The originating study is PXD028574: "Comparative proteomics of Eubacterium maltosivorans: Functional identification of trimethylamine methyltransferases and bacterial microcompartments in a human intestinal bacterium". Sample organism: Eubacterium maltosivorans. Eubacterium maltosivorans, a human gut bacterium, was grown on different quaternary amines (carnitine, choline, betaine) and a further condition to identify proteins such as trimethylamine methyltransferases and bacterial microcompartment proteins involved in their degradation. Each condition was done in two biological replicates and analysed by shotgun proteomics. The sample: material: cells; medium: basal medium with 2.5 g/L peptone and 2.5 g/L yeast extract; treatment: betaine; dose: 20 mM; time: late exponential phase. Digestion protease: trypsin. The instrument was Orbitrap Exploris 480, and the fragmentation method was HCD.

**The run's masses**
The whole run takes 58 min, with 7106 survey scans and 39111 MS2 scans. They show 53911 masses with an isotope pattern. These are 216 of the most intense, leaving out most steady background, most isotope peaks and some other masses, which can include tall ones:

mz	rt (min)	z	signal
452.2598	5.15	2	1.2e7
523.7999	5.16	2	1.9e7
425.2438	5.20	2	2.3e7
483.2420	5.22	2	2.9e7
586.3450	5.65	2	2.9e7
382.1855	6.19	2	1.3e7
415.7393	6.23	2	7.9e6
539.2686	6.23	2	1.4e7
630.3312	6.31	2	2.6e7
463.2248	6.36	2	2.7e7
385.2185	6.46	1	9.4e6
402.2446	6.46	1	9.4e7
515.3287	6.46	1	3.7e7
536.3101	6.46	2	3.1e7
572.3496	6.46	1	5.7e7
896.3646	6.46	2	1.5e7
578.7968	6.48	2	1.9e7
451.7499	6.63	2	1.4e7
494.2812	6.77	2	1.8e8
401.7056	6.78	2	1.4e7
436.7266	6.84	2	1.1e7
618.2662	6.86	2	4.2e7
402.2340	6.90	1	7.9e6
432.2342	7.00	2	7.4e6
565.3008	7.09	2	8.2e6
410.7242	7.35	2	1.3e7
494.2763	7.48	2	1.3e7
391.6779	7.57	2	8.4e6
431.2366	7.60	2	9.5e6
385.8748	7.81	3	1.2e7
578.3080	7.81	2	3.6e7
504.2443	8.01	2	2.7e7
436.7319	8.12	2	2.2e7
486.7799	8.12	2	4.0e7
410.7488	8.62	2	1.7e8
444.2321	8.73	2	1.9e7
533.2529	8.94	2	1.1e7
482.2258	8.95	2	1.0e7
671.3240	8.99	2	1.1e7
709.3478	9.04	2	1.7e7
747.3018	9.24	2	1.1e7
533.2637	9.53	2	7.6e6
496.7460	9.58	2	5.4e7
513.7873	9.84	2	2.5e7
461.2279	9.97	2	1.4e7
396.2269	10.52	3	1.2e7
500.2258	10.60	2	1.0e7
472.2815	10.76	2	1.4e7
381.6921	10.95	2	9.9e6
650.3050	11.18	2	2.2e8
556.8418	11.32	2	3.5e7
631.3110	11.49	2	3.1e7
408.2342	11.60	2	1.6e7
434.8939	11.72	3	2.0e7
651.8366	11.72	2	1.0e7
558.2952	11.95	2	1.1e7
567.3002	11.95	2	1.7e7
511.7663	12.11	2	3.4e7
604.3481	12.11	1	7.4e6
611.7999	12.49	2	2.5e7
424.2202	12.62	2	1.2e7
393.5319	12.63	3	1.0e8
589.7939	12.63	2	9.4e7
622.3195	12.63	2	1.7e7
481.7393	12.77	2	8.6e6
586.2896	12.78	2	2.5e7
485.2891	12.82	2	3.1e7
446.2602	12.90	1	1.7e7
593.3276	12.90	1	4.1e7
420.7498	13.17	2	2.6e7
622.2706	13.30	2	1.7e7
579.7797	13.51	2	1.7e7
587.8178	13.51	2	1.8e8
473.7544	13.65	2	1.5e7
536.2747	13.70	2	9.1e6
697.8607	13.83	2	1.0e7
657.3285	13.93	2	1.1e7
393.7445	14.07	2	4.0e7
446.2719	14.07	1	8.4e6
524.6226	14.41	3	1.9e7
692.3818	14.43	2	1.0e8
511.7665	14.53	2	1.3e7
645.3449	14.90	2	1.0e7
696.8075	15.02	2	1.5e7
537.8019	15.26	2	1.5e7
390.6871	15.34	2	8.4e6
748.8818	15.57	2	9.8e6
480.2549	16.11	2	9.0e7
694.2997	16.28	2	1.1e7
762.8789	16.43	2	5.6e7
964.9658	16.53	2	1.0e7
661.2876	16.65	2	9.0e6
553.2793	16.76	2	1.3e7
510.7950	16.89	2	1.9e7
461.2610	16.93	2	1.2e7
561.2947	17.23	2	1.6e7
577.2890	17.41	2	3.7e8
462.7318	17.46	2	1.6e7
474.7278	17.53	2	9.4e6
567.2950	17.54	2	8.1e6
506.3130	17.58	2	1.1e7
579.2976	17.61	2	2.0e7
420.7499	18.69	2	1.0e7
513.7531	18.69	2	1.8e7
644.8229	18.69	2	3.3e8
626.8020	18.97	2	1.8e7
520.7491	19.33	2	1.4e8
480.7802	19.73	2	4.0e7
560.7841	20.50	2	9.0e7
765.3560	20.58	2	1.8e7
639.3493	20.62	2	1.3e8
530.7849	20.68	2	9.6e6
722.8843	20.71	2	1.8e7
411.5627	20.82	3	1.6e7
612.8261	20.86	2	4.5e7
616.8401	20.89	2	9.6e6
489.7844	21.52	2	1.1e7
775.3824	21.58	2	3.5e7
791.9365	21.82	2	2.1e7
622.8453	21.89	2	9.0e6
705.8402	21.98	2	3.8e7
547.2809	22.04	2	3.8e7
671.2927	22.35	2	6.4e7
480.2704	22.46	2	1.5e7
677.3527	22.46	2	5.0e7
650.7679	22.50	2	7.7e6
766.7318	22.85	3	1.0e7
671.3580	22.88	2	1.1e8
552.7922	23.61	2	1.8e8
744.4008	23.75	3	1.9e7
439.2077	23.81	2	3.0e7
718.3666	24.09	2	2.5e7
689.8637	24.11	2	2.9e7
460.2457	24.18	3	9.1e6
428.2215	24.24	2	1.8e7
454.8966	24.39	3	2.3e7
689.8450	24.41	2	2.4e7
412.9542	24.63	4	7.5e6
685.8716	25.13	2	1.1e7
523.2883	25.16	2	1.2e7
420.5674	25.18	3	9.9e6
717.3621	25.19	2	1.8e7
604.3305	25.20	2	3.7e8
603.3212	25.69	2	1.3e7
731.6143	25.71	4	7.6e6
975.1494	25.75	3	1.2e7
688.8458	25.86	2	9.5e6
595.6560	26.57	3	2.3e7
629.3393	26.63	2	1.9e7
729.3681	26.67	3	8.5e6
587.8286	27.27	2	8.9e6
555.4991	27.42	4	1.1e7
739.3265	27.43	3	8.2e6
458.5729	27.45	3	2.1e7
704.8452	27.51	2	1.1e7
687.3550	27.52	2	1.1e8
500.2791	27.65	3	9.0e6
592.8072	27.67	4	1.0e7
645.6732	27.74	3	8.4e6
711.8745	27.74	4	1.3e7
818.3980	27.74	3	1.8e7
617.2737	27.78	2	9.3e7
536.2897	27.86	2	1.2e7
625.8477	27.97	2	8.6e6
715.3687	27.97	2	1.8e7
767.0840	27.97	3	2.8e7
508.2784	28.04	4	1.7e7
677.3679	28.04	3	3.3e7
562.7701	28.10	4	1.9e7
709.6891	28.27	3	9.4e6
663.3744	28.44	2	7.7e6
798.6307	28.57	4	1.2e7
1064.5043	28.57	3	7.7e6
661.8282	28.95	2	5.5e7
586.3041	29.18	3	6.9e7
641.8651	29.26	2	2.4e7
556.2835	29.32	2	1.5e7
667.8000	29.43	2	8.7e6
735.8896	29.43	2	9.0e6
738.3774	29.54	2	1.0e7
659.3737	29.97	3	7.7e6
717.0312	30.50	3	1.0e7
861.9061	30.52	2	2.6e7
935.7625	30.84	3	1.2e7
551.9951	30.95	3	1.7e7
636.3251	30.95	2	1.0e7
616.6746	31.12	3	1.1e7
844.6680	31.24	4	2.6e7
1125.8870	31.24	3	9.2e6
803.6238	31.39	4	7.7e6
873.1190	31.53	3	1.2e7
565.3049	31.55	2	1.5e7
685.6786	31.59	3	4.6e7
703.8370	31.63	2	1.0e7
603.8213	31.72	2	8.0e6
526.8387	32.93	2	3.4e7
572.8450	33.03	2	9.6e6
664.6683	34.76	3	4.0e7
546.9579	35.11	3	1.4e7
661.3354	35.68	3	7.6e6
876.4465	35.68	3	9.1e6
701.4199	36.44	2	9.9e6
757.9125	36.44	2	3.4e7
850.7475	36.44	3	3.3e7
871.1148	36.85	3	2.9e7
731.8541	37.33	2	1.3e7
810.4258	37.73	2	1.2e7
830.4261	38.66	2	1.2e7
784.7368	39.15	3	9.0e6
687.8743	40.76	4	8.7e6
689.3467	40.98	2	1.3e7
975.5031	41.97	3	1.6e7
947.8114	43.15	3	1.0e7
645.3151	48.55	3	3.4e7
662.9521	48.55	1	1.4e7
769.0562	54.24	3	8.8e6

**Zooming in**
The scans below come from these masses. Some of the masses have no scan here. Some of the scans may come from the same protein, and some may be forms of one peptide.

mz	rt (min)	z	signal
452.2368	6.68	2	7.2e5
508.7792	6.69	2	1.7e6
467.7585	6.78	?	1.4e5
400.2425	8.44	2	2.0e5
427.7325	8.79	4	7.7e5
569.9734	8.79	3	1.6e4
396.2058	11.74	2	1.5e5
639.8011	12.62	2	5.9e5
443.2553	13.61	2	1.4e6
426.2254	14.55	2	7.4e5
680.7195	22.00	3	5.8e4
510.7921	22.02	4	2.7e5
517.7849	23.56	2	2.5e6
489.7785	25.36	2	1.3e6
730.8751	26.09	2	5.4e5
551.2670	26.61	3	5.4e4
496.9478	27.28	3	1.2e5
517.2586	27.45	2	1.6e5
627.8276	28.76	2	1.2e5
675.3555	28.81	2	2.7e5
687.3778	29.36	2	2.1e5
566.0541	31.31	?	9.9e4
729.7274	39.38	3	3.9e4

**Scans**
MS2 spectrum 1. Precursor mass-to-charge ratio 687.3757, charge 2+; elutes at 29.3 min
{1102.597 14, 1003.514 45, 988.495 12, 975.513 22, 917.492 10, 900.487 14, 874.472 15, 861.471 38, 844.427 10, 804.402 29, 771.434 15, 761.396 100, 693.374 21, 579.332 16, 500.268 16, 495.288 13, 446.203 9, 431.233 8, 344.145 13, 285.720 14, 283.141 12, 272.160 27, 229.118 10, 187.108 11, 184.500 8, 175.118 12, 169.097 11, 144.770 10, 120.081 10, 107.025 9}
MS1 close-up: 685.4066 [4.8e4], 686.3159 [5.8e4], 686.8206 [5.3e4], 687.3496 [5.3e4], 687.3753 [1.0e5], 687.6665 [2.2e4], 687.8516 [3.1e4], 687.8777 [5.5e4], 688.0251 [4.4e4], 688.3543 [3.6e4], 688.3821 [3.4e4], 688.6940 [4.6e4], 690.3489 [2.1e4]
Candidate: TGLVEIPMGSTLR (prob. 0.90)
From: NADH-quinone oxidoreductase subunit NuoF (CPZ25_002045, A0A4P9C6C5)
Labelled peaks:
mz,ion
761.40,y(7)
1003.51,y(9)
272.16,b(3)
500.27,b(5)
874.47,y(8)
1102.60,y(10)
175.12,y(1)
229.12,VE internal

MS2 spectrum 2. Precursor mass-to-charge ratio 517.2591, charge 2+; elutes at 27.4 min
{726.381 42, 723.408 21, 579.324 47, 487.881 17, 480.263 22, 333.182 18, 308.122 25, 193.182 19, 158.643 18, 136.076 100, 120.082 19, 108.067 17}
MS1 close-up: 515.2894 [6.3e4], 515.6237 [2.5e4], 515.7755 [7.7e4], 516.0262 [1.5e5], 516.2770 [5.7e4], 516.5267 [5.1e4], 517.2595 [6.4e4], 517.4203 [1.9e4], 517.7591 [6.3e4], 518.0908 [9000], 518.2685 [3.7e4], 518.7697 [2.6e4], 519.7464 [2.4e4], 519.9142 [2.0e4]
Candidate: SGYFVFSAR (prob. 0.99)
From: 2-oxoacid:acceptor oxidoreductase subunit alpha (CPZ25_016880, A0A4P9CBB2)
Labelled peaks:
mz,ion
136.08,Imm-Y
579.32,y(5)
726.38,y(6)
308.12,b(3)
480.26,y(4)
120.08,Imm-F
333.18,y(3)

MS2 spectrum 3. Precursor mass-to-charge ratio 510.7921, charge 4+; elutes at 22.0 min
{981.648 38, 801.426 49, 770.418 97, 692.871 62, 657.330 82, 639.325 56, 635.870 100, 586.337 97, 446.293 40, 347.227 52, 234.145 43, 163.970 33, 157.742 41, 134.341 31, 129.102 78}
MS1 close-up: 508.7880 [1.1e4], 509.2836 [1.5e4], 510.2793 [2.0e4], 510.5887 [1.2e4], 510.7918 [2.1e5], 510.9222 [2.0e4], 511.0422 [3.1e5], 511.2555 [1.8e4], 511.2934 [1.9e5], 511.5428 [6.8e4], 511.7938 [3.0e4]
Candidate: IRDNASLVGTKDNPIVLSK (prob. 0.90)
From: Glucose-1-phosphate adenylyltransferase subunit GlgD (glgD, A0A4P9C804)
Labelled peaks:
mz,ion
635.87,y(12)++
770.42,b(7)
586.34,y(11)++
657.33,b(6)
129.10,y(1)-H2O
692.87,b(13)++
639.33,b(6)-H2O
347.23,y(3)
234.15,y(2)
446.29,y(4)

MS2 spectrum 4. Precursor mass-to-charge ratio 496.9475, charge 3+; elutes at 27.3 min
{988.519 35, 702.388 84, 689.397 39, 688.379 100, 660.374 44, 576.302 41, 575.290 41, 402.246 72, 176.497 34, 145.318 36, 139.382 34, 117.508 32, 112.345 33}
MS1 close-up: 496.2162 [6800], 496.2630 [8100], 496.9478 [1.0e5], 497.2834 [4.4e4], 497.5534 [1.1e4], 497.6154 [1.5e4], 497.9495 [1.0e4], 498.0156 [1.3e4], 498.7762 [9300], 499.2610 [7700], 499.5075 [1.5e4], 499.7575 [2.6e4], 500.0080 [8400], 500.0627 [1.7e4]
Candidate: DRFGVIVGSGVGGLR (prob. 0.90)
From: 3-oxoacyl-[acyl-carrier-protein] synthase 2 (fabF, A0A4P9C408)
Labelled peaks:
mz,ion
688.38,b(6)
702.39,y(8)
402.25,y(4)
575.29,b(5)
988.52,b(10)

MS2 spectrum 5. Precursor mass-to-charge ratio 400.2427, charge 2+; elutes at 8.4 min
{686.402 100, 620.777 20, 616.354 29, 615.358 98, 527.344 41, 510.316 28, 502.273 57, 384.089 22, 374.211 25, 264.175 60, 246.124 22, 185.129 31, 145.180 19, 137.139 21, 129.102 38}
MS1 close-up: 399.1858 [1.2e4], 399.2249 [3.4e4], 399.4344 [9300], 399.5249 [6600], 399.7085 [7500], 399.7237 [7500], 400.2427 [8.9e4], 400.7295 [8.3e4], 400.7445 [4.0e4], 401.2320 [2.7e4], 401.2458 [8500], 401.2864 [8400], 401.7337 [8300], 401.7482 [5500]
Candidate: IALQQAR (prob. 0.99)
From: NADH-quinone oxidoreductase subunit NuoF (CPZ25_002045, A0A4P9C6C5)
Labelled peaks:
mz,ion
686.40,y(6)
615.36,y(5)
502.27,y(4)
185.13,b(2)
374.21,y(3)

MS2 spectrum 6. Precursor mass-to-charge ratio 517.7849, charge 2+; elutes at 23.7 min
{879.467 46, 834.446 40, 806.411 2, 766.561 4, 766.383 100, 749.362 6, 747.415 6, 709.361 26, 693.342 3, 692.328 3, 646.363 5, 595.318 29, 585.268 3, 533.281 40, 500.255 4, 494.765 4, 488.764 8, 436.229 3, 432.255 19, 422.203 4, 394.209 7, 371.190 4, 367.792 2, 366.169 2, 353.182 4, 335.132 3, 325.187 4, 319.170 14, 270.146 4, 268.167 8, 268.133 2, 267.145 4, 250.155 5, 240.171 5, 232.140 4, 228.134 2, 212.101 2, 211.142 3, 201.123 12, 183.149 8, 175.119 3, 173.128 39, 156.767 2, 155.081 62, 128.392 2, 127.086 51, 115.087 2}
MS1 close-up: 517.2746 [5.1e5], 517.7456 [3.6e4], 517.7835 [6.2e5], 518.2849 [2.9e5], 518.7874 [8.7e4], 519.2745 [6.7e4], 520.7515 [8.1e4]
Candidate: SISTLPFGGR (prob. 0.99)
From: Glucose-1-phosphate adenylyltransferase subunit GlgD (glgD, A0A4P9C804)
Labelled peaks:
mz,ion
834.45,y(8)
533.28,y(5)
173.13,a(2)
201.12,b(2)
747.42,y(7)
646.36,y(6)
371.19,b(4)-H2O
232.14,y(2)
267.15,y(5)++
270.15,b(3)-H2O
175.12,y(1)
436.23,y(4)

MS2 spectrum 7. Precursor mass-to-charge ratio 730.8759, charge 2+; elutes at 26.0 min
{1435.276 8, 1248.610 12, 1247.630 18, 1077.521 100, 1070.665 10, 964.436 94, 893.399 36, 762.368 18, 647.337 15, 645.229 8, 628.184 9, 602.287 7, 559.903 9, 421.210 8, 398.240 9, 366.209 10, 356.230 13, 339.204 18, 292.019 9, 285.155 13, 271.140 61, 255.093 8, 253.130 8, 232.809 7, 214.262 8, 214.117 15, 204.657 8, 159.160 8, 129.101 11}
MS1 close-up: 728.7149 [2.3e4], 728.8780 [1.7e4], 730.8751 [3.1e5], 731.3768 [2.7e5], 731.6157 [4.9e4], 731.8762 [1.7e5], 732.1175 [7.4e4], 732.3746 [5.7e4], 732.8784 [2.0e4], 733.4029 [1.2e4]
Candidate: VNGIIAMDEETIR (prob. 0.99)
From: 2-oxoacid:acceptor oxidoreductase subunit alpha (CPZ25_016880, A0A4P9CBB2)
Labelled peaks:
mz,ion
1077.52,y(9)
964.44,y(8)
271.14,b(3)
893.40,y(7)
762.37,y(6)
1247.63,y(11)
647.34,y(5)
214.12,b(2)
285.16,NGI internal
366.21,b(4)-H2O
398.24,NGII internal
253.13,b(3)-H2O

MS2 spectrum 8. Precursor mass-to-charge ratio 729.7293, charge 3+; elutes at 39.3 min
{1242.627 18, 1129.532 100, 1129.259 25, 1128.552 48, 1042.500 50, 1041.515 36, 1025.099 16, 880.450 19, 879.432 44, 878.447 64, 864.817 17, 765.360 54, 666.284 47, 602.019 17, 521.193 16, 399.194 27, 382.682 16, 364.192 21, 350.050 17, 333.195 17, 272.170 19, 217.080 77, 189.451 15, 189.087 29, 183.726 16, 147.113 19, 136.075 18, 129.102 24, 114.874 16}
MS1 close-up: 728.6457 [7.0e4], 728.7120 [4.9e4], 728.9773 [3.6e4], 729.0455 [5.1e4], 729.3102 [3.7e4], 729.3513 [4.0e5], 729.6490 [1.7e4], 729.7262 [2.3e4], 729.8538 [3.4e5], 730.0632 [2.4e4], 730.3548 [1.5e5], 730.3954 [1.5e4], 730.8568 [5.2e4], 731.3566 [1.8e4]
Candidate: no reliable match

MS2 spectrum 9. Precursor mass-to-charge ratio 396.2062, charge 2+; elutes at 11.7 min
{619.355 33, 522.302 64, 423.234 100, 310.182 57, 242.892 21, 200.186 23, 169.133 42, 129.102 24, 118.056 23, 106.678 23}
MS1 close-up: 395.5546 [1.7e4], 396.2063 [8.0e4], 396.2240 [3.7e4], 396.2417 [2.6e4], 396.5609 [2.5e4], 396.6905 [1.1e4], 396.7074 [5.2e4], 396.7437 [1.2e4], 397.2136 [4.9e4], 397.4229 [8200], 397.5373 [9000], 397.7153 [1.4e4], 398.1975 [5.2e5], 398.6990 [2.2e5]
Candidate: DGPVFTR (prob. 0.99)
From: Dihydroorotate dehydrogenase electron transfer subunit (CPZ25_011050, A0A4P9C8M6)
Labelled peaks:
mz,ion
423.23,y(3)
522.30,y(4)
310.18,y(5)++
619.36,y(5)

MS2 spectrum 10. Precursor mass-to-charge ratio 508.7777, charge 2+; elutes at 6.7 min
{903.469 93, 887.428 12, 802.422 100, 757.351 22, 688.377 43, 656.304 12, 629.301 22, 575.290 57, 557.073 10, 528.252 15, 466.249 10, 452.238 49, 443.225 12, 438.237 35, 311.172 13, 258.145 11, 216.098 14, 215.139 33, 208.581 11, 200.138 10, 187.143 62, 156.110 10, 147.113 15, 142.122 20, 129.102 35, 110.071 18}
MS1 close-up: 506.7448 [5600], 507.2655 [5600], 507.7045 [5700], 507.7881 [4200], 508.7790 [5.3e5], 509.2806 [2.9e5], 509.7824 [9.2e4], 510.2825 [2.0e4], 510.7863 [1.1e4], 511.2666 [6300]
Candidate: ITNIHYQK (prob. 0.99)
From: Glucose-1-phosphate adenylyltransferase subunit GlgD (glgD, A0A4P9C804)
Labelled peaks:
mz,ion
802.42,y(6)
903.47,y(7)
187.14,a(2)
575.29,y(4)
452.24,y(7)++
688.38,y(5)
438.24,y(3)
129.10,y(1)-H2O
215.14,b(2)
110.07,Imm-H
147.11,y(1)
216.10,TN internal
311.17,b(3)-H2O
258.15,y(2)-NH3

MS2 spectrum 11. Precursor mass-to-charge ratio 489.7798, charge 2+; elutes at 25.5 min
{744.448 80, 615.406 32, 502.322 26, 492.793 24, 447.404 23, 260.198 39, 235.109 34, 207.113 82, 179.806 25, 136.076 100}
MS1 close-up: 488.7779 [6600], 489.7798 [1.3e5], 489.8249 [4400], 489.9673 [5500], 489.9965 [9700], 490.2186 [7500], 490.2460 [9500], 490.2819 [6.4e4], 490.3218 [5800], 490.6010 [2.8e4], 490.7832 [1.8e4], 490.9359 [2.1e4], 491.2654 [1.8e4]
Candidate: AYELIEIK (prob. 0.99)
From: DUF362 domain-containing protein (CPZ25_005940, A0A2A5T8E3)
Labelled peaks:
mz,ion
136.08,Imm-Y
207.11,a(2)
744.45,y(6)
260.20,y(2)
235.11,b(2)
615.41,y(5)
502.32,y(4)

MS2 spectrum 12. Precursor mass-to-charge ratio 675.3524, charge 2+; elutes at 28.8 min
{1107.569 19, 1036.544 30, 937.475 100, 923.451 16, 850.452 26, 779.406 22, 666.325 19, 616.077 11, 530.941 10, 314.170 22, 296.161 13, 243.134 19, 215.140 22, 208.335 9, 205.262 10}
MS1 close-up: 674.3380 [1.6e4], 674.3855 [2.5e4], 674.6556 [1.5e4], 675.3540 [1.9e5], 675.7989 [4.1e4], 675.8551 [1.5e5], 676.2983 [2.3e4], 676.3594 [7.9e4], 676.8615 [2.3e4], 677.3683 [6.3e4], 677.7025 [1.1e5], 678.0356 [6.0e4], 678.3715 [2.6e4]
Candidate: ELAVSAIETFNR (prob. 0.90)
From: Transaldolase (CPZ25_011185, A0A4P9C8K8)
Labelled peaks:
mz,ion
937.48,y(8)
1036.54,y(9)
850.45,y(7)
215.14,a(2)
314.17,b(3)
779.41,y(6)
1107.57,y(10)
666.33,y(5)
243.13,b(2)
296.16,b(3)-H2O

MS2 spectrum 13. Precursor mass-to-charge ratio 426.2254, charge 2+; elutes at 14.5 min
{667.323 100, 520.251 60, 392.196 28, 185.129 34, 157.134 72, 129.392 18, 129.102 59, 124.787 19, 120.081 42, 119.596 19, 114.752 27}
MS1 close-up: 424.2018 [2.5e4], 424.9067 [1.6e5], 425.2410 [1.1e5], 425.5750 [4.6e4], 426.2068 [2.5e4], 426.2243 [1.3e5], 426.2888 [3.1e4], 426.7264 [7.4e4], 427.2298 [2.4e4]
Candidate: ALFGAC(+71.04)AK (prob. 0.40)
From: 3-oxoacyl-[acyl-carrier-protein] synthase 2 (fabF, A0A4P9C408), if the peptide is right
Labelled peaks:
mz,ion
667.32,y(6)
157.13,a(2)
520.25,y(5)
129.10,y(1)-H2O
120.08,Imm-F
185.13,b(2)
392.20,y(3)

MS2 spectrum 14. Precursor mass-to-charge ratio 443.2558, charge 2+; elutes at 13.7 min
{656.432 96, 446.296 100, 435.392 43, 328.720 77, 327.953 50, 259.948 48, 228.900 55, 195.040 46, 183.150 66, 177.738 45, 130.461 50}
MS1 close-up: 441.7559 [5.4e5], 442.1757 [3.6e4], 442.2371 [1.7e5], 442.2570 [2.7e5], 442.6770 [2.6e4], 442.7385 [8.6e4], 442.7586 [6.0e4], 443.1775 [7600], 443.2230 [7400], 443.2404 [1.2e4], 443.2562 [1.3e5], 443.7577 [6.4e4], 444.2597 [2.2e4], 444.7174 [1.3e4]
Candidate: DNPIVLSK (prob. 0.90)
From: Glucose-1-phosphate adenylyltransferase subunit GlgD (glgD, A0A4P9C804)
Labelled peaks:
mz,ion
446.30,y(4)
656.43,y(6)
328.72,y(6)++

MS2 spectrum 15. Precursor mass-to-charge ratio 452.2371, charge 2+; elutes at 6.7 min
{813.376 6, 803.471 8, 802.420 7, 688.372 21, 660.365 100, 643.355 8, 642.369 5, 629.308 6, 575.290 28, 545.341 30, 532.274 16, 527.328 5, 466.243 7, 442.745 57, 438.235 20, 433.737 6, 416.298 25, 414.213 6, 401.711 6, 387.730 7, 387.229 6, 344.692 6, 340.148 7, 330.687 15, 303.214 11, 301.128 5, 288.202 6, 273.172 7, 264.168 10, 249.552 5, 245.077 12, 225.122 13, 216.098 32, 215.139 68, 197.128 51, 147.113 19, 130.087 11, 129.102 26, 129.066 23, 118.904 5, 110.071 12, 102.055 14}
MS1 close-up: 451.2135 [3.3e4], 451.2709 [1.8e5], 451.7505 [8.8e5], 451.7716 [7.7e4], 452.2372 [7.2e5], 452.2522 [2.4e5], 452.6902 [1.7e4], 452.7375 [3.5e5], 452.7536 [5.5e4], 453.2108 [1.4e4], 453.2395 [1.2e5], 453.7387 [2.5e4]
Relative to scan 10, this peptide measures about 113.08 Da lighter. The two peak together, so the shorter may have broken off the longer in the ion source. The peaks in common include scan 10's y(1), y(3), y(4), y(5) and y(6).
Candidate: TNIHYQK (prob. 0.99)
From: Glucose-1-phosphate adenylyltransferase subunit GlgD (glgD, A0A4P9C804)
Labelled peaks:
mz,ion
216.10,b(2)
575.29,y(4)
129.10,y(1)-H2O
688.37,y(5)
438.24,y(3)
147.11,y(1)
110.07,Imm-H
130.09,y(1)-NH3
466.24,b(4)
802.42,y(6)
344.69,y(5)++
414.21,IHY internal
401.71,y(6)++
629.31,b(5)

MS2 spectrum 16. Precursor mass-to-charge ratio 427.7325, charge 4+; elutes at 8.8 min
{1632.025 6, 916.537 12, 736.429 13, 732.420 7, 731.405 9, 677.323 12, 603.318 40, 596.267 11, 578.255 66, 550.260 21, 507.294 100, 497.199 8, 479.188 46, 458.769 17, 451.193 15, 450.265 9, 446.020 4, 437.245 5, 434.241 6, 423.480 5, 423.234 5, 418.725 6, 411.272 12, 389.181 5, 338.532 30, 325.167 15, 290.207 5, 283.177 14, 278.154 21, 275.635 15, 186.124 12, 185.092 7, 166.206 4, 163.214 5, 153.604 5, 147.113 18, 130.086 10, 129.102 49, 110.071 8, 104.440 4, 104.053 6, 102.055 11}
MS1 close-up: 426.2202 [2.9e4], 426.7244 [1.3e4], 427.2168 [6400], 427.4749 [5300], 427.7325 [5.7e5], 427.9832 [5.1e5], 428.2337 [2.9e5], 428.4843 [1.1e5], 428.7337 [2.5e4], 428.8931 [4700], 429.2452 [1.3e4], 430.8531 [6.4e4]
Candidate: ETEHVVPGKKPVEMK (prob. 0.99)
From: Propanediol dehydratase medium subunit PduD (pduD, A0A4P9C8G2)
Labelled peaks:
mz,ion
507.29,y(9)++
578.26,b(5)-H2O
129.10,y(1)-H2O
479.19,b(4)-H2O
603.32,y(5)
338.53,y(9)+++
278.15,y(2)
147.11,y(1)
458.77,y(8)++
283.18,PGK internal
186.12,GK internal
916.54,y(8)
677.32,b(6)-H2O
411.27,PGKK internal
596.27,b(5)
102.06,a(1)
130.09,y(1)-NH3
731.41,y(6)
450.27,y(12)+++
110.07,Imm-H
497.20,b(4)
104.05,Imm-M
423.23,precursor-H2O++++
389.18,y(3)-H2O
423.48,precursor-NH3++++

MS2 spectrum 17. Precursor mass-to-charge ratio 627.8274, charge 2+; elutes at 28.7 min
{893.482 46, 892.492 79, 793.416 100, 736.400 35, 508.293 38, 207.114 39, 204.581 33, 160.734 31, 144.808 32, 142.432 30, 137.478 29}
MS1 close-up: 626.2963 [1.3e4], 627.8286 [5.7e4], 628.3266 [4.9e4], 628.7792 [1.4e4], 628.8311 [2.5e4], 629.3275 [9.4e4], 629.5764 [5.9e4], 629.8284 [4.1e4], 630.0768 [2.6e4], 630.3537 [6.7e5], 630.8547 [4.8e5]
Candidate: AYQVGDIVSFR (prob. 0.90)
From: Alanine/ornithine racemase family PLP-dependent enzyme (CPZ25_007665, A0A4P9C6S5)
Labelled peaks:
mz,ion
793.42,y(7)
892.49,y(8)
207.11,a(2)
508.29,y(4)
736.40,y(6)

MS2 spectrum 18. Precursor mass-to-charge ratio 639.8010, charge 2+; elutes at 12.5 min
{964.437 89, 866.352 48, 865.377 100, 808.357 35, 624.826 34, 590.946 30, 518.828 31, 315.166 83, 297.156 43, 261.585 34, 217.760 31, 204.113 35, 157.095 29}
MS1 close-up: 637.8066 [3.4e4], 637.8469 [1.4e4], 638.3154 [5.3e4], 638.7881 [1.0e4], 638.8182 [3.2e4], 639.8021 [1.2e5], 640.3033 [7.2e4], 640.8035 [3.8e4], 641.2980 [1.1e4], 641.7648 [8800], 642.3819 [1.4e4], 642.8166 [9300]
Candidate: NSIVGSGCEVEGK (prob. 0.90)
From: Glucose-1-phosphate adenylyltransferase subunit GlgD (glgD, A0A4P9C804)
Labelled peaks:
mz,ion
865.38,y(9)
964.44,y(10)
315.17,b(3)
297.16,b(3)-H2O
808.36,y(8)

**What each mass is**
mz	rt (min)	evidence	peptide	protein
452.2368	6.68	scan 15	TNIHYQK	glgD
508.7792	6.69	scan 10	ITNIHYQK	glgD
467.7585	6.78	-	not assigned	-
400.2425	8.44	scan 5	IALQQAR	NADH-quinone oxidoreductase subunit NuoF (A0A4P9C6C5)
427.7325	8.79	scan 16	ETEHVVPGKKPVEMK	pduD
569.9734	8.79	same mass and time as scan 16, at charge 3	ETEHVVPGKKPVEMK	pduD
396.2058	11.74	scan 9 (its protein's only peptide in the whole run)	DGPVFTR	Dihydroorotate dehydrogenase electron transfer subunit (A0A4P9C8M6) (rests on one peptide)
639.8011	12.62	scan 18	NSIVGSGCEVEGK	glgD
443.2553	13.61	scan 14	DNPIVLSK	glgD
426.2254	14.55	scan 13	ALFGAC(+71.04)AK (only a guess)	fabF, if the peptide is right
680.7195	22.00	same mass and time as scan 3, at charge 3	IRDNASLVGTKDNPIVLSK	glgD
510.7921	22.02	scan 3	IRDNASLVGTKDNPIVLSK	glgD
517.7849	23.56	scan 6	SISTLPFGGR	glgD
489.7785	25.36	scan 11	AYELIEIK	DUF362 domain-containing protein (A0A2A5T8E3)
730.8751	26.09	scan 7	VNGIIAMDEETIR	2-oxoacid:acceptor oxidoreductase subunit alpha (A0A4P9CBB2)
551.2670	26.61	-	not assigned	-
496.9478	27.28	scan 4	DRFGVIVGSGVGGLR	fabF
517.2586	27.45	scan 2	SGYFVFSAR	2-oxoacid:acceptor oxidoreductase subunit alpha (A0A4P9CBB2)
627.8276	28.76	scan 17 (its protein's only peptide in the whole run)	AYQVGDIVSFR	Alanine/ornithine racemase family PLP-dependent enzyme (A0A4P9C6S5) (rests on one peptide)
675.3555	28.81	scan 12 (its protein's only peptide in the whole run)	ELAVSAIETFNR	Transaldolase (A0A4P9C8K8) (rests on one peptide)
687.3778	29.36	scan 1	TGLVEIPMGSTLR	NADH-quinone oxidoreductase subunit NuoF (A0A4P9C6C5)
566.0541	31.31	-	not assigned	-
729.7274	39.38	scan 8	not assigned	-

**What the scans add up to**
- Scans 1 and 5: 2 peptides of NADH-quinone oxidoreductase subunit NuoF (CPZ25_002045, A0A4P9C6C5). These scans cover residues 246-252 and 360-372 of its 599 residues.
- Scans 2 and 7: 2 peptides of 2-oxoacid:acceptor oxidoreductase subunit alpha (CPZ25_016880, A0A4P9CBB2). These scans cover residues 28-36 and 65-77 of its 557 residues.
- Scans 3, 6, 10, 14, 15 and 18: 6 peptides of Glucose-1-phosphate adenylyltransferase subunit GlgD (glgD, A0A4P9C804). These scans cover residues 26-35, 175-182, 290-302 and 348-366 of its 370 residues.